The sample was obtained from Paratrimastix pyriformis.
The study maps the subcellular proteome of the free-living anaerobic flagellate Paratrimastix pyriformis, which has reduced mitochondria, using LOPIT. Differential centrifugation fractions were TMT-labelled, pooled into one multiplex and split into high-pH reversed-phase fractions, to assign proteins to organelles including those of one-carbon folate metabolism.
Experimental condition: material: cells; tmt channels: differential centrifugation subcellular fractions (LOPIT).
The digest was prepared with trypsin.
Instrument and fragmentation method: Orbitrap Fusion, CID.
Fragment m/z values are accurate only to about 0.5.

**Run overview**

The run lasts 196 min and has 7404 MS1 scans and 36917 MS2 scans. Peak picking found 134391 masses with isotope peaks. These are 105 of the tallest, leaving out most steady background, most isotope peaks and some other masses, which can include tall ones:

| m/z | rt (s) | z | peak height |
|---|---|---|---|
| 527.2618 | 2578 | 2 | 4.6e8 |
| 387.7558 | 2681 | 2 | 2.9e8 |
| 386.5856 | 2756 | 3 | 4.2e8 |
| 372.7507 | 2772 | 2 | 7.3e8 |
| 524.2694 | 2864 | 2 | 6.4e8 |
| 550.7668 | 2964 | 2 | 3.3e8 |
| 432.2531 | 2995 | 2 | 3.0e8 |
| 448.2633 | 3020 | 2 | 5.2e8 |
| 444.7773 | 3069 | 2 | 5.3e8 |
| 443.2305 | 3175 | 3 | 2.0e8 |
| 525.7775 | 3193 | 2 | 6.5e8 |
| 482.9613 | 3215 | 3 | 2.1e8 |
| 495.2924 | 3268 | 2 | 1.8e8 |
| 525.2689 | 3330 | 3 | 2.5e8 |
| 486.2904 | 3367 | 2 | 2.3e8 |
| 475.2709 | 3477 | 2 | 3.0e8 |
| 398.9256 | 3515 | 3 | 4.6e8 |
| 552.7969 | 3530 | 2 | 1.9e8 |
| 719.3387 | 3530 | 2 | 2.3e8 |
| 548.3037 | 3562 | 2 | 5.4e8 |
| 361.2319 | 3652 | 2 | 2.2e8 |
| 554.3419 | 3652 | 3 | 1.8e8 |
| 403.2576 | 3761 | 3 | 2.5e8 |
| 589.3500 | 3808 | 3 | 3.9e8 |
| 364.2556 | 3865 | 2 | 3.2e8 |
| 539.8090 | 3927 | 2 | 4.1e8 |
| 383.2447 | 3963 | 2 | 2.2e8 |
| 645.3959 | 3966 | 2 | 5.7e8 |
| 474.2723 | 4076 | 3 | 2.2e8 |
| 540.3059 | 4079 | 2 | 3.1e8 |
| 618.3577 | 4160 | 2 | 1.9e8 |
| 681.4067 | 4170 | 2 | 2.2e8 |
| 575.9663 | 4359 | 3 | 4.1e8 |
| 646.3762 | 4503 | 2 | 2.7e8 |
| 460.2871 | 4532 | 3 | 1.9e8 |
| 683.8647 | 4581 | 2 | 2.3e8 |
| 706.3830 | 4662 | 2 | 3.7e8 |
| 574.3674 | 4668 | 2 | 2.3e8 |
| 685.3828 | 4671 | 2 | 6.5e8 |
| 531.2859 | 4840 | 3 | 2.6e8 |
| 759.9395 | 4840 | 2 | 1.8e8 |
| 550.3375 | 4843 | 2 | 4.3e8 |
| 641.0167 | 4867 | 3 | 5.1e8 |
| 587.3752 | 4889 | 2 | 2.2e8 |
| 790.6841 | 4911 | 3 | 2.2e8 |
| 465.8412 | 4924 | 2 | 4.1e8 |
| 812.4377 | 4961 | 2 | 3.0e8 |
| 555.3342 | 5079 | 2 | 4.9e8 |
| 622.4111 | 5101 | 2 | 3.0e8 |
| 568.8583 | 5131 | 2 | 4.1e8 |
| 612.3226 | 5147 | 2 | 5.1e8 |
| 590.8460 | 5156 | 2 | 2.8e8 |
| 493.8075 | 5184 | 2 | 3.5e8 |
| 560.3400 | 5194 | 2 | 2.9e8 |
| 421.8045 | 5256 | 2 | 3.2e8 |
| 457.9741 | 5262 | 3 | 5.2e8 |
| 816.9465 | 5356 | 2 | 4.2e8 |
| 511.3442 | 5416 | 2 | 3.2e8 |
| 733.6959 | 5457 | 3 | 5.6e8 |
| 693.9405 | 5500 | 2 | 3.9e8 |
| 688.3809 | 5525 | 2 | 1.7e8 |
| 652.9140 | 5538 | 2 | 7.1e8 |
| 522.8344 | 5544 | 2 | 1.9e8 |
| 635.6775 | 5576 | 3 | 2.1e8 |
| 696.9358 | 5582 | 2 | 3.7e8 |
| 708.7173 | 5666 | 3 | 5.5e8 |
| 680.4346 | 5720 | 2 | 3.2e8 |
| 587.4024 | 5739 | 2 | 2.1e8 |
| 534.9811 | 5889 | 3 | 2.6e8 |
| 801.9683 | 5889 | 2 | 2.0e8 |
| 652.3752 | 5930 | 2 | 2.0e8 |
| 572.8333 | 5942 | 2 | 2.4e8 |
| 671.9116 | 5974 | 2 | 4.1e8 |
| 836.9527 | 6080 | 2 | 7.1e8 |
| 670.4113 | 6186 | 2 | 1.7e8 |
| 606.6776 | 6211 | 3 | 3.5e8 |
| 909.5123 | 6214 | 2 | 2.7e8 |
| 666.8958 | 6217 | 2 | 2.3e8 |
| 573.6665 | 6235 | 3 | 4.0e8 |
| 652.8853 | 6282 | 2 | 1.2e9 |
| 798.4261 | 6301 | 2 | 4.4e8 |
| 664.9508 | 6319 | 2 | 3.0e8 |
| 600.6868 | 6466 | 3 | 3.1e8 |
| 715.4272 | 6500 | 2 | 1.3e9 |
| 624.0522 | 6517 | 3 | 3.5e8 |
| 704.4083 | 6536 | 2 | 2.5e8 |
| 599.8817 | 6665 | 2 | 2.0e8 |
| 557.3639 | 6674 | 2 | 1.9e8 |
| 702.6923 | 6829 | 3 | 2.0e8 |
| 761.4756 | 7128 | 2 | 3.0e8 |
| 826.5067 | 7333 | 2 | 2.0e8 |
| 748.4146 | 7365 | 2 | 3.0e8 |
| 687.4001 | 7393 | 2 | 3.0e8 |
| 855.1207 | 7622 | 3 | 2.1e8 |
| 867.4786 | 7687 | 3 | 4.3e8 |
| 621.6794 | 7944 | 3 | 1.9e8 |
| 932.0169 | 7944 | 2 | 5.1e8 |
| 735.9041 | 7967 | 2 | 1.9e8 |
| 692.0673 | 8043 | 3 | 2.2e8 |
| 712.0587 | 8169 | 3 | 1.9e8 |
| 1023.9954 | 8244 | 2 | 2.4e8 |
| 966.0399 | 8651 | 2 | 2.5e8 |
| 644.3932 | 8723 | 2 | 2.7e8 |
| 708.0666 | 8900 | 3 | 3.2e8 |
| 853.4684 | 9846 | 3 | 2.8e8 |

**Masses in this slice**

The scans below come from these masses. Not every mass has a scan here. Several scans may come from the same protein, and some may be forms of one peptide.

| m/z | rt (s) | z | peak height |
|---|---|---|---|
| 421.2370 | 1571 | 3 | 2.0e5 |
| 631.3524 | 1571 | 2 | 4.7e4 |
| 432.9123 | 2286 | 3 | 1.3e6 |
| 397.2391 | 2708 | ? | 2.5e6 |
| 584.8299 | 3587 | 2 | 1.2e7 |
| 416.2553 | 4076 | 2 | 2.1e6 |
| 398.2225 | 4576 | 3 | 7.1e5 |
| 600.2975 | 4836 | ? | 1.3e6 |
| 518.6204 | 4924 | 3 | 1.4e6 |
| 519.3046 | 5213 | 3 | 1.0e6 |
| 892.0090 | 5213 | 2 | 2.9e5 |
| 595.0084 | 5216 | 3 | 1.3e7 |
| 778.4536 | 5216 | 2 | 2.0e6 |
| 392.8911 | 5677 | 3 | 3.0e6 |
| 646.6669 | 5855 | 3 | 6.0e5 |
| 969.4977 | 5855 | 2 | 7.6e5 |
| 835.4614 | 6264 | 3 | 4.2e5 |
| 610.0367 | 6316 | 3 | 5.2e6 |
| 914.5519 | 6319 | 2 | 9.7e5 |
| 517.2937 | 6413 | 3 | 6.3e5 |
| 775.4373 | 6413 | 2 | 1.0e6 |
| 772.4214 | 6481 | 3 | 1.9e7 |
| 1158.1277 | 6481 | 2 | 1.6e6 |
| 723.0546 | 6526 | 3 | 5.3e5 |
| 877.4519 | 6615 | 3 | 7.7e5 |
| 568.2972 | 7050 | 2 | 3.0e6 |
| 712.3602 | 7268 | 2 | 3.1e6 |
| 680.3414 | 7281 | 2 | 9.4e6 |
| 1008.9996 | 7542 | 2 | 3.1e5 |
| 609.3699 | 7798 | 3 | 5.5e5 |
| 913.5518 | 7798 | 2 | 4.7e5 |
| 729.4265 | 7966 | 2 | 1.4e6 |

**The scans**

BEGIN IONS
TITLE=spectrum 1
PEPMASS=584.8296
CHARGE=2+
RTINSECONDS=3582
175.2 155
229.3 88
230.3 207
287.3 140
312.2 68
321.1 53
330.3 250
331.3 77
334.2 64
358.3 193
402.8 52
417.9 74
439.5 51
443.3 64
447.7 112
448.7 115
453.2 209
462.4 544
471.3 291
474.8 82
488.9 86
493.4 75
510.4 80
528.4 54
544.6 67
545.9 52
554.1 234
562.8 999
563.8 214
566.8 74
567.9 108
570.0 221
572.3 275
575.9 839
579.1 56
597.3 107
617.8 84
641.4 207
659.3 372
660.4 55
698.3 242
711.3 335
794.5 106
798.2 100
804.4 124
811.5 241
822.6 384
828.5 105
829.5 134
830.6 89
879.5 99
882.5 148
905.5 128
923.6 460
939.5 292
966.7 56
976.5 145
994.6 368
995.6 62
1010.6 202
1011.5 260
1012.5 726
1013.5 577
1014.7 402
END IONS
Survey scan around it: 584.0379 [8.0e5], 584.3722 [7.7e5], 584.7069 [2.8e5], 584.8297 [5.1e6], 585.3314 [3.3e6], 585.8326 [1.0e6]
Assignment: [+229.1629]-GALTSYTAR, 99%
Source protein: cysteine--tRNA ligase (PAPYR_3991, A0ABQ8UL42)
Fragment annotation:
* 175.2 = y1
* 287.3 = b1
* 330.3 = a2
* 358.3 = b2
* 443.3 = a3
* 453.2 = b3-H2O
* 471.3 = b3
* 493.4 = y4-NH3
* 510.4 = y4
* 572.3 = b4
* 575.9 = parent-H2O^2
* 597.3 = y5
* 641.4 = b5-H2O
* 659.3 = b5
* 660.4 = b5+i
* 698.3 = y6
* 794.5 = a6 or y7-NH3
* 804.4 = b6-H2O
* 811.5 = y7
* 822.6 = b6
* 882.5 = y8
* 905.5 = b7-H2O
* 923.6 = b7
* 966.7 = a8
* 976.5 = b8-H2O
* 994.6 = b8
* 995.6 = b8+i

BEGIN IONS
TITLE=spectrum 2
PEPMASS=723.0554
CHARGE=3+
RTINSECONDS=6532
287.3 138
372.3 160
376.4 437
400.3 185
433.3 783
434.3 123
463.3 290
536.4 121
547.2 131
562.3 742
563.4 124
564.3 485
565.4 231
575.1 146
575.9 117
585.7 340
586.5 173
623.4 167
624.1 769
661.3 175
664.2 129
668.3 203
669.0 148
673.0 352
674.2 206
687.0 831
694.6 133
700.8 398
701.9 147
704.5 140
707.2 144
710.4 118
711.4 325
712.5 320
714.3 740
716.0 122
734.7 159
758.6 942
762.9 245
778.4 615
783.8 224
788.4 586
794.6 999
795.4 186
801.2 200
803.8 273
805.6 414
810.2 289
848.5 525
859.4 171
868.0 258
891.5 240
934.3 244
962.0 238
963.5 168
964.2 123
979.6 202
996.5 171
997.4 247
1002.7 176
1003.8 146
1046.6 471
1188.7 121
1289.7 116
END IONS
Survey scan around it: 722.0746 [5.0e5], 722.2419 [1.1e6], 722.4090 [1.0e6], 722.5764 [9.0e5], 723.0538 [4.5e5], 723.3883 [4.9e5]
Assignment: [+229.1629]-EILGTC[+57.0215]VSVGC[+57.0215]TVEGK[+229.1629], 99%
Source protein: 60S ribosomal protein L12-A (PAPYR_9600, A0ABQ8UAS1)
Fragment annotation:
* 376.4 = y1
* 433.3 = y2
* 434.3 = y2+i
* 562.3 = y3
* 563.4 = y3+i
* 585.7 = b3 or b9-H2O^2
* 623.4 = b10^2
* 661.3 = y4
* 694.6 = b11-H2O^2
* 794.6 = b13-H2O^2
* 803.8 = b13^2
* 848.5 = y14^2
* 868.0 = b14^2
* 979.6 = y7
* 1002.7 = b7
* 1188.7 = b9

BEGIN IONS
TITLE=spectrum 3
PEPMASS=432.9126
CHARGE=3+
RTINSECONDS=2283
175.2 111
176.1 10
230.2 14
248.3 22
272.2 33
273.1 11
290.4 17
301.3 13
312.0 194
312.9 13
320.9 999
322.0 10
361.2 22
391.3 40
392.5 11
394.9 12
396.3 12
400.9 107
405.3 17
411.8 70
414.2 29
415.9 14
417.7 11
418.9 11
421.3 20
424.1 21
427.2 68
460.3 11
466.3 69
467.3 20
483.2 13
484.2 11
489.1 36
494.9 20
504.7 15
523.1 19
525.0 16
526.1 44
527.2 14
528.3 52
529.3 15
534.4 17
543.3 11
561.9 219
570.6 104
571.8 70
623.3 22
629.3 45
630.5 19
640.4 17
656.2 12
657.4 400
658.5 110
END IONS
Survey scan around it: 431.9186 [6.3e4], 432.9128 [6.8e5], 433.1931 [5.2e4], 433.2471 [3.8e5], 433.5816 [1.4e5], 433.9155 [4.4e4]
Assignment: [+229.1629]-ALNEPPRDR, 99%
Source protein: 60S ribosomal protein L12-A (PAPYR_9600, A0ABQ8UAS1)
Fragment annotation:
* 175.2 = y1
* 312.0 = y5-H2O^2
* 320.9 = y5^2
* 414.2 = b2
* 528.3 = b3
* 529.3 = b3+i
* 561.9 = b8^2
* 623.3 = y5-NH3
* 657.4 = b4
* 658.5 = b4+i

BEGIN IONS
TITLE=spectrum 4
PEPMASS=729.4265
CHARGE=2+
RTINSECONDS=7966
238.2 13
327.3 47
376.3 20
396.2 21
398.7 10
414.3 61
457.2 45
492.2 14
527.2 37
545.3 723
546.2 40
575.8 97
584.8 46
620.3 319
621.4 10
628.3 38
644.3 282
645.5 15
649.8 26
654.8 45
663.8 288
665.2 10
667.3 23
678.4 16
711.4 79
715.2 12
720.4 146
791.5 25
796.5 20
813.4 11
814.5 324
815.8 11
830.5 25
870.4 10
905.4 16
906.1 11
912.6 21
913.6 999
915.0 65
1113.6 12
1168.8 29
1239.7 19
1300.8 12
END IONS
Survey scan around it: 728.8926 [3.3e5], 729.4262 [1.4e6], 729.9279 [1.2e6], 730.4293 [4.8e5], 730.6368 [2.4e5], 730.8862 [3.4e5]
Assignment: [+229.1629]-VAEVSVVPSAASL, 99%
Source protein: 60S ribosomal protein L12-A (PAPYR_9600, A0ABQ8UAS1)
Fragment annotation:
* 527.2 = y6-H2O
* 545.3 = y6
* 546.2 = y6+i
* 628.3 = b4
* 644.3 = y7
* 645.5 = y7+i
* 720.4 = parent-H2O^2
* 796.5 = b6-H2O
* 814.5 = b6
* 830.5 = y9
* 913.6 = b7
* 1168.8 = b10
* 1239.7 = b11

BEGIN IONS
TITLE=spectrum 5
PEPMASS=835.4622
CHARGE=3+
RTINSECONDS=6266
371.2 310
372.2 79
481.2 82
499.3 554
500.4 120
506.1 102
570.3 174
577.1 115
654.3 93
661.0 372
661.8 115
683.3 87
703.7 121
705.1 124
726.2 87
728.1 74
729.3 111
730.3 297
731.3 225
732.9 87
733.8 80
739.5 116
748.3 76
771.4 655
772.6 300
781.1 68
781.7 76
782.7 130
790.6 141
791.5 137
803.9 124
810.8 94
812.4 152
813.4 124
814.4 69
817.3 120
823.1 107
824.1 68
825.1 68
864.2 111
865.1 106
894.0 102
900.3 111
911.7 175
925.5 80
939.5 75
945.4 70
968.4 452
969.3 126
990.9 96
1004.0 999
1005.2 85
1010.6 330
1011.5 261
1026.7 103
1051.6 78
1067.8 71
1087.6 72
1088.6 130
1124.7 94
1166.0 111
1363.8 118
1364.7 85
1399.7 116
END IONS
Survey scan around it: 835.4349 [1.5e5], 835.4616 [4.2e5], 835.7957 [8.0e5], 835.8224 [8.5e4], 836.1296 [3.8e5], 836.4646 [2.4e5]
Assignment: [+229.1629]-SASGPAAPAAPAGATATIELAQPVR, 90%
Source protein: cysteine--tRNA ligase (PAPYR_3991, A0ABQ8UL42)
Fragment annotation:
* 371.2 = y3
* 372.2 = y3+i
* 481.2 = y4-H2O
* 499.3 = y4
* 500.4 = y4+i
* 570.3 = y5
* 654.3 = b14^2
* 683.3 = y6 or b6-NH3
* 748.3 = y15^2
* 771.4 = b7
* 790.6 = b17^2
* 812.4 = y7
* 894.0 = y19-H2O^2
* 911.7 = b19^2
* 925.5 = y8
* 939.5 = b9
* 968.4 = b20^2
* 1004.0 = b21^2
* 1010.6 = b10
* 1011.5 = b10+i
* 1026.7 = y9
* 1067.8 = b22^2

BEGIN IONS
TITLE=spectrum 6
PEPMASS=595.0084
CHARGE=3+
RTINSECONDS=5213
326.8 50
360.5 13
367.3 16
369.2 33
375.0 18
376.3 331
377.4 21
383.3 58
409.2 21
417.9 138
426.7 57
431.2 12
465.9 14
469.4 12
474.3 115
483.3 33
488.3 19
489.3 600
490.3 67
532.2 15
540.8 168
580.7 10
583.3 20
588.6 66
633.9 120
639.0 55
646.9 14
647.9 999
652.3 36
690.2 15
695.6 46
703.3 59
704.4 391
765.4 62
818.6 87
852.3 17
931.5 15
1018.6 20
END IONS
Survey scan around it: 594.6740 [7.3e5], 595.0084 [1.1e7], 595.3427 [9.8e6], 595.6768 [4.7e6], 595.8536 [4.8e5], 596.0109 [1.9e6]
Assignment: [+229.1629]-HNGNISLDDVIK[+229.1629], 99%
Source protein: 60S ribosomal protein L12-A (PAPYR_9600, A0ABQ8UAS1)
Fragment annotation:
* 326.8 = b4^2
* 367.3 = b1
* 376.3 = y1
* 377.4 = y1+i
* 383.3 = b5^2
* 417.9 = b6-H2O^2
* 426.7 = b6^2
* 474.3 = b7-H2O^2
* 483.3 = b7^2
* 489.3 = y2
* 490.3 = y2+i
* 540.8 = b8^2
* 588.6 = y3
* 639.0 = b10-H2O^2
* 647.9 = b10^2
* 652.3 = b4
* 695.6 = b11-H2O^2
* 704.4 = b11^2
* 765.4 = b5
* 818.6 = y5
* 1018.6 = y7

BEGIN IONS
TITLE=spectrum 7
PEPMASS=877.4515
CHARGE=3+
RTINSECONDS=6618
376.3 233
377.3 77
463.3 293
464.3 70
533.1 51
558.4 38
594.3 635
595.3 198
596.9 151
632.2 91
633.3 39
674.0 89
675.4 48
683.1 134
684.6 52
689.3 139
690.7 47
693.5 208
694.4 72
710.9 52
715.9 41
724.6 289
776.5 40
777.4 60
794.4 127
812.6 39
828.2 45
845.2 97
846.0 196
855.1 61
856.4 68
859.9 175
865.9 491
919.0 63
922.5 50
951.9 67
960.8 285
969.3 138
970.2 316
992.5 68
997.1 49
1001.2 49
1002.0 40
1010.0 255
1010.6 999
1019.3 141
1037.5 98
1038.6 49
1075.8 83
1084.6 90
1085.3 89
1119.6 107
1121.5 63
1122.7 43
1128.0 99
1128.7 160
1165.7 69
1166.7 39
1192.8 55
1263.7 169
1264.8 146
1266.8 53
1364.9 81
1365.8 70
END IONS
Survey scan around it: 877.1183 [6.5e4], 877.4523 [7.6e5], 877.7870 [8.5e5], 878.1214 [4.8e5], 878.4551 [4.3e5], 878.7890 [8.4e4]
Assignment: [+229.1629]-GVFGVSTDEAATTQDQTVMSK[+229.1629], 99%
Source protein: cysteine--tRNA ligase (PAPYR_3991, A0ABQ8UL42)
Fragment annotation:
* 376.3 = y1
* 377.3 = y1+i
* 463.3 = y2
* 464.3 = y2+i
* 533.1 = b3
* 594.3 = y3
* 595.3 = y3+i
* 596.9 = b10^2
* 632.2 = b11^2
* 674.0 = b12-H2O^2
* 683.1 = b12^2
* 684.6 = y10^2
* 689.3 = b5
* 693.5 = y4
* 694.4 = y4+i
* 710.9 = y11-H2O^2
* 724.6 = b13-H2O^2
* 777.4 = y5-NH3
* 794.4 = y5
* 846.0 = b15-H2O^2
* 855.1 = b15^2
* 922.5 = y6
* 960.8 = b17-H2O^2
* 969.3 = b17^2
* 992.5 = b8
* 1010.0 = b18-H2O^2
* 1019.3 = b18^2
* 1037.5 = y7
* 1038.6 = y7+i
* 1084.6 = b19^2
* 1121.5 = b9
* 1122.7 = b9+i
* 1128.0 = b20^2
* 1165.7 = y8
* 1166.7 = y8+i
* 1263.7 = b11
* 1264.8 = b11+i
* 1266.8 = y9
* 1364.9 = b12
* 1365.8 = b12+i

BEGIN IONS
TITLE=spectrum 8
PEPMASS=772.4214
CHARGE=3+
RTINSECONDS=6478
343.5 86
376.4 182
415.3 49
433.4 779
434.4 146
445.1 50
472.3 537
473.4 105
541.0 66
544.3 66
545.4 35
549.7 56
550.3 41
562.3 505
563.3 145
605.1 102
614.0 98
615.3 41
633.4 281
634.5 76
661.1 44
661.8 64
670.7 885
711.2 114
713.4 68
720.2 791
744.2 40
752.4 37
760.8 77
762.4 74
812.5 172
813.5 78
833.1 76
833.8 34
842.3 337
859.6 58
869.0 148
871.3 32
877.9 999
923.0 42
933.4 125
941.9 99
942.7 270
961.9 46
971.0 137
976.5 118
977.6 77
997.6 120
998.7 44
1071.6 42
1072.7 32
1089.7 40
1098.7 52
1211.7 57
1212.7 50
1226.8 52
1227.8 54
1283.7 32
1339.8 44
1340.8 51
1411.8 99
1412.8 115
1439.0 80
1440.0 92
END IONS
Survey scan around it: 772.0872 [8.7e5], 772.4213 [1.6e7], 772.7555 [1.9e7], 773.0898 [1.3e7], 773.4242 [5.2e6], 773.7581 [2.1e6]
Assignment: [+229.1629]-LEPGSVGQTQLVDEAEGK[+229.1629], 99%
Source protein: cysteine--tRNA ligase (PAPYR_3991, A0ABQ8UL42)
Fragment annotation:
* 376.4 = y1
* 415.3 = y2-H2O
* 433.4 = y2
* 434.4 = y2+i
* 472.3 = b2
* 473.4 = b2+i
* 541.0 = b9-H2O^2
* 544.3 = y3-H2O
* 562.3 = y3
* 563.3 = y3+i
* 605.1 = b10-H2O^2
* 614.0 = b10^2
* 633.4 = y4
* 634.5 = y4+i
* 670.7 = b11^2
* 711.2 = b12-H2O^2
* 713.4 = b5
* 720.2 = b12^2
* 752.4 = y12^2
* 762.4 = y5
* 812.5 = b6
* 813.5 = b6+i
* 833.1 = b14-H2O^2
* 842.3 = b14^2
* 869.0 = b15-H2O^2 or b15-NH3^2
* 877.9 = b15^2
* 941.9 = b16^2
* 971.0 = b17^2
* 976.5 = y7
* 977.6 = y7+i
* 997.6 = b8
* 998.7 = b8+i
* 1071.6 = y8-H2O
* 1089.7 = y8
* 1098.7 = b9
* 1226.8 = b10
* 1339.8 = b11
* 1439.0 = b12

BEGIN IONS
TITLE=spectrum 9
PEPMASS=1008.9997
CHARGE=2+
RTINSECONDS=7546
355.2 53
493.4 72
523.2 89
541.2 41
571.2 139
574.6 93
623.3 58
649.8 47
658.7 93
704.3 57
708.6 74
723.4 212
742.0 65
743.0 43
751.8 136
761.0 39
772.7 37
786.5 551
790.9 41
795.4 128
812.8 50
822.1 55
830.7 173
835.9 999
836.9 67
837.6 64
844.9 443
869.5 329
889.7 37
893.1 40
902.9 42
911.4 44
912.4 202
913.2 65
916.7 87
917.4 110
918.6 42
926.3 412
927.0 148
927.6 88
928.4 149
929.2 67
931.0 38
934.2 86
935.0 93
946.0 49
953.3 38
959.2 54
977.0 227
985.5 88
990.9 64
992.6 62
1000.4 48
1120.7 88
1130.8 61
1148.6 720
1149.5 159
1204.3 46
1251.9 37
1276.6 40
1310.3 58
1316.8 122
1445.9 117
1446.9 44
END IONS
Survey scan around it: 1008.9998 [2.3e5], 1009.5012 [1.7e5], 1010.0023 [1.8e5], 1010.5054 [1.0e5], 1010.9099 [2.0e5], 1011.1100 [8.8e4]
Assignment: [+229.1629]-IIDHGYGYPAEGSVYF, 99%
Source protein: cysteine--tRNA ligase (PAPYR_3991, A0ABQ8UL42)
Fragment annotation:
* 571.2 = b3
* 708.6 = b4
* 723.4 = b11^2
* 786.5 = b13-H2O^2
* 795.4 = b13^2
* 844.9 = b14^2
* 869.5 = y8
* 926.3 = b15^2
* 928.4 = b6
* 985.5 = b7
* 1120.7 = a8
* 1148.6 = b8
* 1149.5 = b8+i
* 1316.8 = b10
* 1445.9 = b11
* 1446.9 = b11+i

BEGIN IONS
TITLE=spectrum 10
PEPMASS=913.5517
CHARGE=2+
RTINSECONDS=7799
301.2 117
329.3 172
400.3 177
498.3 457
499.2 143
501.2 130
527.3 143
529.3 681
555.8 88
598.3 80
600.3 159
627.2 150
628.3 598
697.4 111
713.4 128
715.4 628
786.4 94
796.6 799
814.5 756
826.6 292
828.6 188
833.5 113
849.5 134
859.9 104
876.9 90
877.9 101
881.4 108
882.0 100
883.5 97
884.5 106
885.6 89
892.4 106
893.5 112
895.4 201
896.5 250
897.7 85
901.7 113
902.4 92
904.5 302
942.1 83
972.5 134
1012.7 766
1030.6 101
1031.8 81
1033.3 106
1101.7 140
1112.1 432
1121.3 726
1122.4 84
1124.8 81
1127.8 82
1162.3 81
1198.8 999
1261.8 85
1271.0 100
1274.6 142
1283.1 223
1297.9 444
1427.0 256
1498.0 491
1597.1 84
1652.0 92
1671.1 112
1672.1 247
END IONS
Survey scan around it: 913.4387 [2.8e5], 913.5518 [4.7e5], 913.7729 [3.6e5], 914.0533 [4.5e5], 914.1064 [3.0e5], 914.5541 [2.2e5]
Against scan 4, the neutral mass is about 368.25 Da heavier. Recurring here: scan 4's b4 and b6. Shifted by that mass: that scan's y7 to 1012.7 (y10 here), y9 to 1198.8 (y12 here).
Assignment: [+229.1629]-VAEVSVVPSAASLVIR, 90%
Source protein: 60S ribosomal protein L12-A (PAPYR_9600, A0ABQ8UAS1)
Fragment annotation:
* 301.2 = a1
* 329.3 = b1
* 400.3 = b2
* 501.2 = a3
* 529.3 = b3
* 600.3 = a4 or y12^2
* 628.3 = b4
* 697.4 = b5-H2O
* 715.4 = b5
* 786.4 = a6
* 796.6 = b6-H2O
* 814.5 = b6
* 896.5 = y9-NH3 or b7-NH3
* 904.5 = parent-H2O^2
* 1012.7 = y10
* 1112.1 = y11
* 1198.8 = y12
* 1297.9 = y13
* 1427.0 = y14
* 1498.0 = y15
* 1652.0 = b15

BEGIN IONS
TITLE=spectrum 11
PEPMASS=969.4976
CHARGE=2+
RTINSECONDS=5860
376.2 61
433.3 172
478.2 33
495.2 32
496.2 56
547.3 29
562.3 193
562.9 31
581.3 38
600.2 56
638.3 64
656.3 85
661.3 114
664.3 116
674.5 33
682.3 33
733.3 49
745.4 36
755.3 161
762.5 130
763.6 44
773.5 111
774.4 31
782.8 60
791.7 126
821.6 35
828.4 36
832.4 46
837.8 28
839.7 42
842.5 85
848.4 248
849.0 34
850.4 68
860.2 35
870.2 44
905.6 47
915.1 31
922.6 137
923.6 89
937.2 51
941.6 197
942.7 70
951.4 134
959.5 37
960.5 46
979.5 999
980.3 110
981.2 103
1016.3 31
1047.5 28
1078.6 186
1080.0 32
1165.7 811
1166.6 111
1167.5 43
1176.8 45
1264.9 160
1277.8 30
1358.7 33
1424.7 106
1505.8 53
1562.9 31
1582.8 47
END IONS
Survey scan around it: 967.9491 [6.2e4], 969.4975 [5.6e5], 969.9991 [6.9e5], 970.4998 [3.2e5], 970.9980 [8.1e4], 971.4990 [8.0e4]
Relative to scan 2, this peptide measures about 229.16 Da lighter. Recurring here: scan 2's y1, y2, y3, y4, y7 and y14^2. Shifted by that mass: that scan's b7 to 773.5, b9 to 959.5.
Assignment: EILGTC[+57.0215]VSVGC[+57.0215]TVEGK[+229.1629], 99%
Source protein: 60S ribosomal protein L12-A (PAPYR_9600, A0ABQ8UAS1)
Fragment annotation:
* 376.2 = y1
* 433.3 = y2
* 496.2 = b5-H2O
* 562.3 = y3
* 656.3 = b6-H2O
* 661.3 = y4
* 674.5 = b6
* 755.3 = b7-H2O
* 762.5 = y5
* 773.5 = b7
* 774.4 = b7+i
* 791.7 = y13^2
* 832.4 = a8
* 842.5 = b8-H2O
* 848.4 = y14^2
* 922.6 = y6
* 923.6 = y6+i
* 941.6 = b9-H2O
* 942.7 = b9-H2O+i
* 959.5 = b9
* 960.5 = parent-H2O^2
* 979.5 = y7
* 980.3 = y7+i
* 1078.6 = y8
* 1165.7 = y9
* 1166.6 = y9+i
* 1176.8 = b11
* 1264.9 = y10
* 1277.8 = b12
* 1358.7 = b13-H2O
* 1424.7 = y11
* 1505.8 = b14
* 1562.9 = b15
* 1582.8 = y13

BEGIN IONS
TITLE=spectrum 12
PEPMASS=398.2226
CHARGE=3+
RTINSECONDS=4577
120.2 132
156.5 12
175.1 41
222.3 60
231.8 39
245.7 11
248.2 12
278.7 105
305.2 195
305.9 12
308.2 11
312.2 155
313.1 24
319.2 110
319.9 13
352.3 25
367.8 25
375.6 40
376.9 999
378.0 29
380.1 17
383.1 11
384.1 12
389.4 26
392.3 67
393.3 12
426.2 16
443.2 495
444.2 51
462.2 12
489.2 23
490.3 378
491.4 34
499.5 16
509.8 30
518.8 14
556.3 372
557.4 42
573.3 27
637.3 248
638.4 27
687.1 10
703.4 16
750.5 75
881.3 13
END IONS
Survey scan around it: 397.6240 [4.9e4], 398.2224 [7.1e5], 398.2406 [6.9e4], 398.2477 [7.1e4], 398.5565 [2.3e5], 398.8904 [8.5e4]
Assignment: [+229.1629]-M[+15.9949]LFLMHR, 99%
Source protein: cysteine--tRNA ligase (PAPYR_3991, A0ABQ8UL42)
Fragment annotation:
* 120.2 = imm(F)
* 175.1 = y1
* 222.3 = y3^2
* 278.7 = y4^2
* 312.2 = y2
* 319.2 = b3^2
* 352.3 = y5^2
* 375.6 = b4^2
* 392.3 = parent-H2O^3
* 443.2 = y3
* 444.2 = y3+i
* 490.3 = b2
* 491.4 = b2+i
* 509.8 = b6^2
* 556.3 = y4
* 557.4 = y4+i
* 637.3 = b3
* 638.4 = b3+i
* 750.5 = b4

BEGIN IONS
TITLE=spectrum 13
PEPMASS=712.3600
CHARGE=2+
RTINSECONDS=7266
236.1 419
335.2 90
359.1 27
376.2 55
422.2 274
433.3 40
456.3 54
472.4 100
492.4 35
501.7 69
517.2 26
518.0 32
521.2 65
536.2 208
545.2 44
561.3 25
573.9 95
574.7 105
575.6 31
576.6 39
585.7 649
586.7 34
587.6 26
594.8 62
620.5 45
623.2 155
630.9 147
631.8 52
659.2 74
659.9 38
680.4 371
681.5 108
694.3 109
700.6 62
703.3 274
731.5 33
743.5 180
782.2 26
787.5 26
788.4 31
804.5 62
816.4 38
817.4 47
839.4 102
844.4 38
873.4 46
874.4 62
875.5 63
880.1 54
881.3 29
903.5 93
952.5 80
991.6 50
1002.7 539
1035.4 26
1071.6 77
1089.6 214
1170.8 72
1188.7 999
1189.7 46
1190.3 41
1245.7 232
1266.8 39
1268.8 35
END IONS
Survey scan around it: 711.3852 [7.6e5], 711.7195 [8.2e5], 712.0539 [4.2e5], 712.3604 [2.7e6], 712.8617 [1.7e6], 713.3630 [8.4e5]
Against scan 2, the neutral mass is about 743.44 Da lighter. Recurring here: scan 2's b7 and b9. Shifted by that mass: that scan's y7 to 236.1 (y2 here).
Assignment: [+229.1629]-EILGTC[+57.0215]VSVGC[+57.0215], 99%
Source protein: 60S ribosomal protein L12-A (PAPYR_9600, A0ABQ8UAS1)
Fragment annotation:
* 236.1 = y2
* 335.2 = y3
* 422.2 = y4
* 472.4 = b2
* 521.2 = y5
* 585.7 = b3
* 586.7 = b3+i
* 703.3 = parent-H2O^2
* 743.5 = b5
* 839.4 = y8
* 903.5 = b6
* 952.5 = y9
* 1002.7 = b7
* 1071.6 = b8-H2O
* 1089.6 = b8
* 1170.8 = b9-H2O
* 1188.7 = b9
* 1189.7 = b9+i
* 1245.7 = b10

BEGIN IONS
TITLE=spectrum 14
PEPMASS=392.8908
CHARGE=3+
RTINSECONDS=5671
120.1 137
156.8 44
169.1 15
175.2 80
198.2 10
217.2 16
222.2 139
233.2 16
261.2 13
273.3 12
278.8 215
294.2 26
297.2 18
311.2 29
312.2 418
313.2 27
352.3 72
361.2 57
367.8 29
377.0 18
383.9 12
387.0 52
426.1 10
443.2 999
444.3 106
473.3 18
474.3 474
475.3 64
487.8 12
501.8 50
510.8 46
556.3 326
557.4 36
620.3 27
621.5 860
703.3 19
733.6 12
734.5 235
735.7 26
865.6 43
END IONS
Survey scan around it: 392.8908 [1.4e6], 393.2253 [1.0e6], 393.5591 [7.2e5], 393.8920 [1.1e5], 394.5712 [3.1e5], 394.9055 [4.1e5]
Against scan 12, the neutral mass is about 16.00 Da lighter. Shared peaks include scan 12's y1, y2, y3, y3^2, y4, y4^2 and y5^2. Moved by the same mass, divided by the ion's charge: scan 12's b2 to 474.3, b3 to 621.5, b3^2 to 311.2, b4 to 734.5, b4^2 to 367.8.
Assignment: [+229.1629]-MLFLMHR, 99%
Source protein: cysteine--tRNA ligase (PAPYR_3991, A0ABQ8UL42)
Fragment annotation:
* 120.1 = imm(F)
* 156.8 = y2^2
* 175.2 = y1
* 222.2 = y3^2
* 278.8 = y4^2
* 294.2 = y2-H2O
* 311.2 = b3^2
* 312.2 = y2
* 352.3 = y5^2
* 361.2 = b1
* 367.8 = b4^2
* 387.0 = parent-H2O^3
* 443.2 = y3
* 444.3 = y3+i
* 474.3 = b2
* 475.3 = b2+i
* 501.8 = b6^2
* 556.3 = y4
* 557.4 = y4+i
* 621.5 = b3
* 734.5 = b4
* 735.7 = b4+i
* 865.6 = b5

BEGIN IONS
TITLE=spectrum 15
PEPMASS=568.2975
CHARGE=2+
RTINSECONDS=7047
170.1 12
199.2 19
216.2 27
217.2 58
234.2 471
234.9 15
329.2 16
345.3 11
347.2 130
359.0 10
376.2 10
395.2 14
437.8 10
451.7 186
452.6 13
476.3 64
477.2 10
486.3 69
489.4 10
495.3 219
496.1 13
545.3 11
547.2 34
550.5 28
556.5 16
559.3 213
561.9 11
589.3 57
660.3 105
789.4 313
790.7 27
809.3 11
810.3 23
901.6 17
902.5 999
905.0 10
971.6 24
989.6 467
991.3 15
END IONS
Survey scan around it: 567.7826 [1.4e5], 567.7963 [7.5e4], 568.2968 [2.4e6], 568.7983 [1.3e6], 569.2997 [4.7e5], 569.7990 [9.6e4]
Assignment: [+229.1629]-DMLAEISQ, 99%
Source protein: 60S ribosomal protein L12-A (PAPYR_9600, A0ABQ8UAS1)
Fragment annotation:
* 216.2 = y2-H2O
* 217.2 = y2-NH3
* 234.2 = y2
* 347.2 = y3
* 547.2 = y5
* 559.3 = parent-H2O^2
* 589.3 = b3
* 660.3 = y6 or b4
* 789.4 = b5
* 902.5 = b6
* 971.6 = b7-H2O
* 989.6 = b7

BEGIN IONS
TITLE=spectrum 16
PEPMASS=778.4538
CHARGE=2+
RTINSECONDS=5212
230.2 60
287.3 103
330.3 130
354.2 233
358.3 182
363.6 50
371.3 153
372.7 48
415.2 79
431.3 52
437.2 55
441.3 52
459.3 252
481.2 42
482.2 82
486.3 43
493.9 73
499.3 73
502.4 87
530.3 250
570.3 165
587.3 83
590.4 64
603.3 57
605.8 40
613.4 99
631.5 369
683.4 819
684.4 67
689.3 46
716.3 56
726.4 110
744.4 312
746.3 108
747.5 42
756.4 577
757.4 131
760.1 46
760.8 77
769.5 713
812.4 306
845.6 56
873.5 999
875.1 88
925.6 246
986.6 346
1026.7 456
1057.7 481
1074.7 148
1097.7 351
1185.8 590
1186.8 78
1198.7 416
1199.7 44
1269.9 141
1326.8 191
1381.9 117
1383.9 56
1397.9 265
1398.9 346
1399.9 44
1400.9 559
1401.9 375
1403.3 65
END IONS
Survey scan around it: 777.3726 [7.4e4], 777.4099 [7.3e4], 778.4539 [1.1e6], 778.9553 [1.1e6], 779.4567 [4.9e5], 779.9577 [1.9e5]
Compared with scan 5, this peptide measures about 948.47 Da lighter. Shared peaks include scan 5's y3, y4, y5, y7, y8 and y9.
Assignment: [+229.1629]-GATATIELAQPVR, 99%
Source protein: cysteine--tRNA ligase (PAPYR_3991, A0ABQ8UL42)
Fragment annotation:
* 287.3 = b1
* 330.3 = a2
* 354.2 = y3-NH3
* 358.3 = b2
* 371.3 = y3
* 431.3 = a3
* 441.3 = b3-H2O
* 459.3 = b3
* 482.2 = y4-NH3
* 499.3 = y4
* 502.4 = a4
* 530.3 = b4
* 570.3 = y5
* 603.3 = a5
* 613.4 = b5-H2O
* 631.5 = b5
* 683.4 = y6
* 684.4 = y6+i
* 744.4 = b6
* 769.5 = parent-H2O^2
* 812.4 = y7
* 845.6 = a7
* 873.5 = b7
* 925.6 = y8
* 986.6 = b8
* 1026.7 = y9
* 1057.7 = b9
* 1097.7 = y10
* 1185.8 = b10
* 1186.8 = b10+i
* 1198.7 = y11
* 1199.7 = y11+i
* 1269.9 = y12
* 1381.9 = b12

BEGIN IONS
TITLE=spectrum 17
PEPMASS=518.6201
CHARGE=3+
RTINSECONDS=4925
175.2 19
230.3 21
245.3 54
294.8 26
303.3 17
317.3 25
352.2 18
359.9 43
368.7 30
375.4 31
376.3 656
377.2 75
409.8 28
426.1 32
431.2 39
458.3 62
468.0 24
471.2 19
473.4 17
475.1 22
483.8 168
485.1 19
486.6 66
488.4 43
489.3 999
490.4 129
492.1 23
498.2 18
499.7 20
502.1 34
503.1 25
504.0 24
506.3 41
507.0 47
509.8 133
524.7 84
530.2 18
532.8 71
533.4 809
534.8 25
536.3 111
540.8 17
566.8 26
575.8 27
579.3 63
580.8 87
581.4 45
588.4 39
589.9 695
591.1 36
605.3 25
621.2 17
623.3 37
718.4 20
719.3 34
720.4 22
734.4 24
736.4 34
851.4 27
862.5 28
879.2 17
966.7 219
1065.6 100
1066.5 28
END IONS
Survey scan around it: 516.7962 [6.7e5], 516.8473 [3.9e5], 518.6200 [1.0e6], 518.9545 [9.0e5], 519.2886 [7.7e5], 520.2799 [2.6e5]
Compared with scan 6, this peptide measures about 229.16 Da lighter. Shared peaks include that scan's y1, y2 and y3. Shifted by that mass, divided by the ion's charge: scan 6's b5 to 536.3, b7^2 to 368.7, b10^2 to 533.4, b11^2 to 589.9.
Assignment: HNGNISLDDVIK[+229.1629], 99%
Source protein: 60S ribosomal protein L12-A (PAPYR_9600, A0ABQ8UAS1)
Fragment annotation:
* 245.3 = y2^2
* 294.8 = y3^2
* 368.7 = b7^2
* 376.3 = y1
* 377.2 = y1+i
* 409.8 = y5^2
* 483.8 = b9^2
* 489.3 = y2
* 490.4 = y2+i
* 509.8 = y7^2
* 524.7 = b10-H2O^2 or b10-NH3^2
* 533.4 = b10^2
* 536.3 = b5
* 580.8 = b11-H2O^2
* 588.4 = y3
* 589.9 = b11^2
* 605.3 = b6-H2O
* 623.3 = b6
* 719.3 = b7-NH3
* 736.4 = b7
* 851.4 = b8
* 1065.6 = b10
* 1066.5 = b10+i

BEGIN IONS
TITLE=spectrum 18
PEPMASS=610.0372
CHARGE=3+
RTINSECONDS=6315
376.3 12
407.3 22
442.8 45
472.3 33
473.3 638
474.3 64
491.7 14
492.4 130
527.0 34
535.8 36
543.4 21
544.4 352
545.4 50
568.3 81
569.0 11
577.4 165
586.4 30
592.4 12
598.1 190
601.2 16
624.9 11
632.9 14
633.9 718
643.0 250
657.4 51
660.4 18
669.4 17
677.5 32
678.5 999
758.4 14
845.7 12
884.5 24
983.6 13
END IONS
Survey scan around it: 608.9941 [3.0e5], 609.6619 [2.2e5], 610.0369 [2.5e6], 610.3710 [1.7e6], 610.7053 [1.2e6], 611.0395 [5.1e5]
Assignment: [+229.1629]-AVGGEVAAVSTLAPK[+229.1629], 99%
Source protein: 60S ribosomal protein L12-A (PAPYR_9600, A0ABQ8UAS1)
Fragment annotation:
* 407.3 = b7^2
* 442.8 = b8^2
* 473.3 = y2
* 474.3 = y2+i
* 492.4 = b9^2
* 527.0 = b10-H2O^2
* 535.8 = b10^2
* 544.4 = y3
* 545.4 = y3+i
* 577.4 = b11-H2O^2
* 586.4 = b11^2
* 633.9 = b12-H2O^2
* 643.0 = b12^2
* 657.4 = y4
* 677.5 = y12-H2O^2
* 678.5 = b13^2
* 884.5 = b8
* 983.6 = b9

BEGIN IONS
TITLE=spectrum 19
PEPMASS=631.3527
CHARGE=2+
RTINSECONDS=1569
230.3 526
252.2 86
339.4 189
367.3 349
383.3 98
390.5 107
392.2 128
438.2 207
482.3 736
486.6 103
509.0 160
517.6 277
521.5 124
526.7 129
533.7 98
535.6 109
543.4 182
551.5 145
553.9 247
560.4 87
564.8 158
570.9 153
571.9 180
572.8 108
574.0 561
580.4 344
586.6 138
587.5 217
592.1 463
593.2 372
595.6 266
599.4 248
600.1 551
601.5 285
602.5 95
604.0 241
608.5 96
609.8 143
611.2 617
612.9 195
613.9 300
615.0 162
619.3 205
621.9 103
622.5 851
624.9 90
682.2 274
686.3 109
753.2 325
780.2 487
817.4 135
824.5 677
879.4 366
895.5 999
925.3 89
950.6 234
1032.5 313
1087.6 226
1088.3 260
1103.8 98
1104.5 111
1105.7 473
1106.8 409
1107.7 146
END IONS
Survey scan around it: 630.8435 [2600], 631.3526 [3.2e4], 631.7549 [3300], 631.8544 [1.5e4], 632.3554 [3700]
Assignment: [+229.1629]-HAAAAEVAHR, 99%
Source protein: Protein kinase domain-containing protein (PAPYR_4606, A0ABQ8UMT7)
Fragment annotation:
* 367.3 = b1
* 383.3 = y3
* 438.2 = b2
* 482.3 = y4
* 580.4 = b4
* 611.2 = y5
* 622.5 = parent-H2O^2
* 682.2 = y6
* 753.2 = y7
* 780.2 = b6
* 824.5 = y8
* 879.4 = b7
* 895.5 = y9
* 950.6 = b8
* 1087.6 = b9

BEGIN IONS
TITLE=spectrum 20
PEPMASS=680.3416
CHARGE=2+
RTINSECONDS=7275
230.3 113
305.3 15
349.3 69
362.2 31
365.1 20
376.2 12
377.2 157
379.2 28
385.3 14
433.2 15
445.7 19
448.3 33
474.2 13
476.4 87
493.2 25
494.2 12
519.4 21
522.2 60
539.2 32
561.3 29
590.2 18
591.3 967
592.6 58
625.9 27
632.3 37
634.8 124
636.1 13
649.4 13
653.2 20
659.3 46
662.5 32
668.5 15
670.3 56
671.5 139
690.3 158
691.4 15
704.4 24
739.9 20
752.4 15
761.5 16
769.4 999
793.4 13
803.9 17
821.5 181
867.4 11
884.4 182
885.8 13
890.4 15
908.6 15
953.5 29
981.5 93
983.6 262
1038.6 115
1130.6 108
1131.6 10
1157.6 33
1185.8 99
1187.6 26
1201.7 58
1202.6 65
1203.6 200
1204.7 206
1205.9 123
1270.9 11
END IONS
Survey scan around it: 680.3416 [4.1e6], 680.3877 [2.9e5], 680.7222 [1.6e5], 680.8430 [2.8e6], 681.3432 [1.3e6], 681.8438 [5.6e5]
Assignment: [+229.1629]-FVDVMC[+57.0215]GFR, 99%
Source protein: cysteine--tRNA ligase (PAPYR_3991, A0ABQ8UL42)
Fragment annotation:
* 349.3 = a1
* 362.2 = y3-NH3
* 377.2 = b1
* 379.2 = y3
* 448.3 = a2
* 476.4 = b2
* 522.2 = y4-NH3
* 539.2 = y4
* 591.3 = b3
* 662.5 = a4
* 670.3 = y5
* 671.5 = parent-H2O^2
* 690.3 = b4
* 691.4 = b4+i
* 769.4 = y6
* 821.5 = b5
* 884.4 = y7
* 953.5 = a6
* 981.5 = b6
* 983.6 = y8
* 1038.6 = b7
* 1157.6 = a8
* 1185.8 = b8

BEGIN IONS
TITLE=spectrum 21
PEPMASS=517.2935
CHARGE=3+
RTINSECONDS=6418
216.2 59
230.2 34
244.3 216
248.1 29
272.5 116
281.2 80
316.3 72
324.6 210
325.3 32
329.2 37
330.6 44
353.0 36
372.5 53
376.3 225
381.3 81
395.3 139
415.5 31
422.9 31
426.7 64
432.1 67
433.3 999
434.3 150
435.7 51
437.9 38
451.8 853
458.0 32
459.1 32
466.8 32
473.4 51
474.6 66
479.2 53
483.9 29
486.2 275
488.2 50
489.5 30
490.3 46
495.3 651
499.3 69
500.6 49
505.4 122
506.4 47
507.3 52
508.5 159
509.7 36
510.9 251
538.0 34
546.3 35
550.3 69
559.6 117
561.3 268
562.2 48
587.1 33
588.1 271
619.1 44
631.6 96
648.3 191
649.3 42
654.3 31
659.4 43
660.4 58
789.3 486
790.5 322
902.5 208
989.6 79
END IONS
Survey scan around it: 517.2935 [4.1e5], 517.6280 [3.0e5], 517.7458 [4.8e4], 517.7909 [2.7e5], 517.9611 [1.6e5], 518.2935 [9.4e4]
Compared with scan 15, the neutral mass is about 414.28 Da heavier. Recurring here: scan 15's b5, b6 and b7. Shifted by that mass: scan 15's y2 to 648.3 (y4 here).
Assignment: [+229.1629]-DMLAEISQGK[+229.1629], 99%
Source protein: 60S ribosomal protein L12-A (PAPYR_9600, A0ABQ8UAS1)
Fragment annotation:
* 324.6 = y4^2
* 376.3 = y1
* 381.3 = y5^2
* 395.3 = b5^2
* 433.3 = y2
* 434.3 = y2+i
* 451.8 = b6^2
* 486.2 = b7-H2O^2
* 495.3 = b7^2
* 538.0 = y8^2
* 559.6 = b8^2
* 561.3 = y3 or a3
* 588.1 = b9^2
* 648.3 = y4
* 649.3 = y4+i
* 660.4 = b4
* 789.3 = b5
* 790.5 = b5+i
* 902.5 = b6
* 989.6 = b7

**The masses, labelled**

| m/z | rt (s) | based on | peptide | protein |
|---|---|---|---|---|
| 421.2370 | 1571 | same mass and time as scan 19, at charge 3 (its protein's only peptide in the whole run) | [+229.1629]-HAAAAEVAHR | Protein kinase domain-containing protein (A0ABQ8UMT7) (rests on one peptide) |
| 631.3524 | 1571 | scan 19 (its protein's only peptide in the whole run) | [+229.1629]-HAAAAEVAHR | Protein kinase domain-containing protein (A0ABQ8UMT7) (rests on one peptide) |
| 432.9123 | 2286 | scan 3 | [+229.1629]-ALNEPPRDR | 60S ribosomal protein L12-A (A0ABQ8UAS1) |
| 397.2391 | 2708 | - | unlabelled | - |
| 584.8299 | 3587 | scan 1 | [+229.1629]-GALTSYTAR | cysteine--tRNA ligase (A0ABQ8UL42) |
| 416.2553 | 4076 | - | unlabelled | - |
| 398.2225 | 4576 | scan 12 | [+229.1629]-M[+15.9949]LFLMHR | cysteine--tRNA ligase (A0ABQ8UL42) |
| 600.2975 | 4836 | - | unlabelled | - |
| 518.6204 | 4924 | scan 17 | HNGNISLDDVIK[+229.1629] | 60S ribosomal protein L12-A (A0ABQ8UAS1) |
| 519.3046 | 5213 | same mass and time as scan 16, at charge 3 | [+229.1629]-GATATIELAQPVR | cysteine--tRNA ligase (A0ABQ8UL42) |
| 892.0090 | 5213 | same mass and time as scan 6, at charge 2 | [+229.1629]-HNGNISLDDVIK[+229.1629] | 60S ribosomal protein L12-A (A0ABQ8UAS1) |
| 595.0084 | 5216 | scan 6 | [+229.1629]-HNGNISLDDVIK[+229.1629] | 60S ribosomal protein L12-A (A0ABQ8UAS1) |
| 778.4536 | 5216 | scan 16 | [+229.1629]-GATATIELAQPVR | cysteine--tRNA ligase (A0ABQ8UL42) |
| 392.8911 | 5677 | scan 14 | [+229.1629]-MLFLMHR | cysteine--tRNA ligase (A0ABQ8UL42) |
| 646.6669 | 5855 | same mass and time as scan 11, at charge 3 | EILGTC[+57.0215]VSVGC[+57.0215]TVEGK[+229.1629] | 60S ribosomal protein L12-A (A0ABQ8UAS1) |
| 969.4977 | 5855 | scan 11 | EILGTC[+57.0215]VSVGC[+57.0215]TVEGK[+229.1629] | 60S ribosomal protein L12-A (A0ABQ8UAS1) |
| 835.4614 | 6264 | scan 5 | [+229.1629]-SASGPAAPAAPAGATATIELAQPVR | cysteine--tRNA ligase (A0ABQ8UL42) |
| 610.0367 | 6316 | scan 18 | [+229.1629]-AVGGEVAAVSTLAPK[+229.1629] | 60S ribosomal protein L12-A (A0ABQ8UAS1) |
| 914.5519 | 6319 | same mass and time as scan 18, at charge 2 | [+229.1629]-AVGGEVAAVSTLAPK[+229.1629] | 60S ribosomal protein L12-A (A0ABQ8UAS1) |
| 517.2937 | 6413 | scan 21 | [+229.1629]-DMLAEISQGK[+229.1629] | 60S ribosomal protein L12-A (A0ABQ8UAS1) |
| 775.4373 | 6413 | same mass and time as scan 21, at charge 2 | [+229.1629]-DMLAEISQGK[+229.1629] | 60S ribosomal protein L12-A (A0ABQ8UAS1) |
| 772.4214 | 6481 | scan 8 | [+229.1629]-LEPGSVGQTQLVDEAEGK[+229.1629] | cysteine--tRNA ligase (A0ABQ8UL42) |
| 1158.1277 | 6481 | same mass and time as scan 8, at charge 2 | [+229.1629]-LEPGSVGQTQLVDEAEGK[+229.1629] | cysteine--tRNA ligase (A0ABQ8UL42) |
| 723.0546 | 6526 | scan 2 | [+229.1629]-EILGTC[+57.0215]VSVGC[+57.0215]TVEGK[+229.1629] | 60S ribosomal protein L12-A (A0ABQ8UAS1) |
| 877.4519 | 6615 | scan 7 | [+229.1629]-GVFGVSTDEAATTQDQTVMSK[+229.1629] | cysteine--tRNA ligase (A0ABQ8UL42) |
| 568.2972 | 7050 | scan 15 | [+229.1629]-DMLAEISQ | 60S ribosomal protein L12-A (A0ABQ8UAS1) |
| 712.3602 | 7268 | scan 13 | [+229.1629]-EILGTC[+57.0215]VSVGC[+57.0215] | 60S ribosomal protein L12-A (A0ABQ8UAS1) |
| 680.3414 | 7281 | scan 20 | [+229.1629]-FVDVMC[+57.0215]GFR | cysteine--tRNA ligase (A0ABQ8UL42) |
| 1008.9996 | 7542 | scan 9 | [+229.1629]-IIDHGYGYPAEGSVYF | cysteine--tRNA ligase (A0ABQ8UL42) |
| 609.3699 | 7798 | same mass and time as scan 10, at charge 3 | [+229.1629]-VAEVSVVPSAASLVIR | 60S ribosomal protein L12-A (A0ABQ8UAS1) |
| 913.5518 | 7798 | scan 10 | [+229.1629]-VAEVSVVPSAASLVIR | 60S ribosomal protein L12-A (A0ABQ8UAS1) |
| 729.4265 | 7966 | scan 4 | [+229.1629]-VAEVSVVPSAASL | 60S ribosomal protein L12-A (A0ABQ8UAS1) |

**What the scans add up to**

- Scans 1, 5, 7, 8, 9, 12, 14, 16 and 20: 8 peptides of cysteine--tRNA ligase (PAPYR_3991, A0ABQ8UL42). These scans cover residues 149-164, 178-195, 307-315, 319-325, 386-410 and 482-511 of its 671 residues.
- Scans 2, 3, 4, 6, 10, 11, 13, 15, 17, 18 and 21: 9 peptides of 60S ribosomal protein L12-A (PAPYR_9600, A0ABQ8UAS1). These scans cover residues 17-31, 68-92, 100-111, 131-146 and 150-159 of its 165 residues.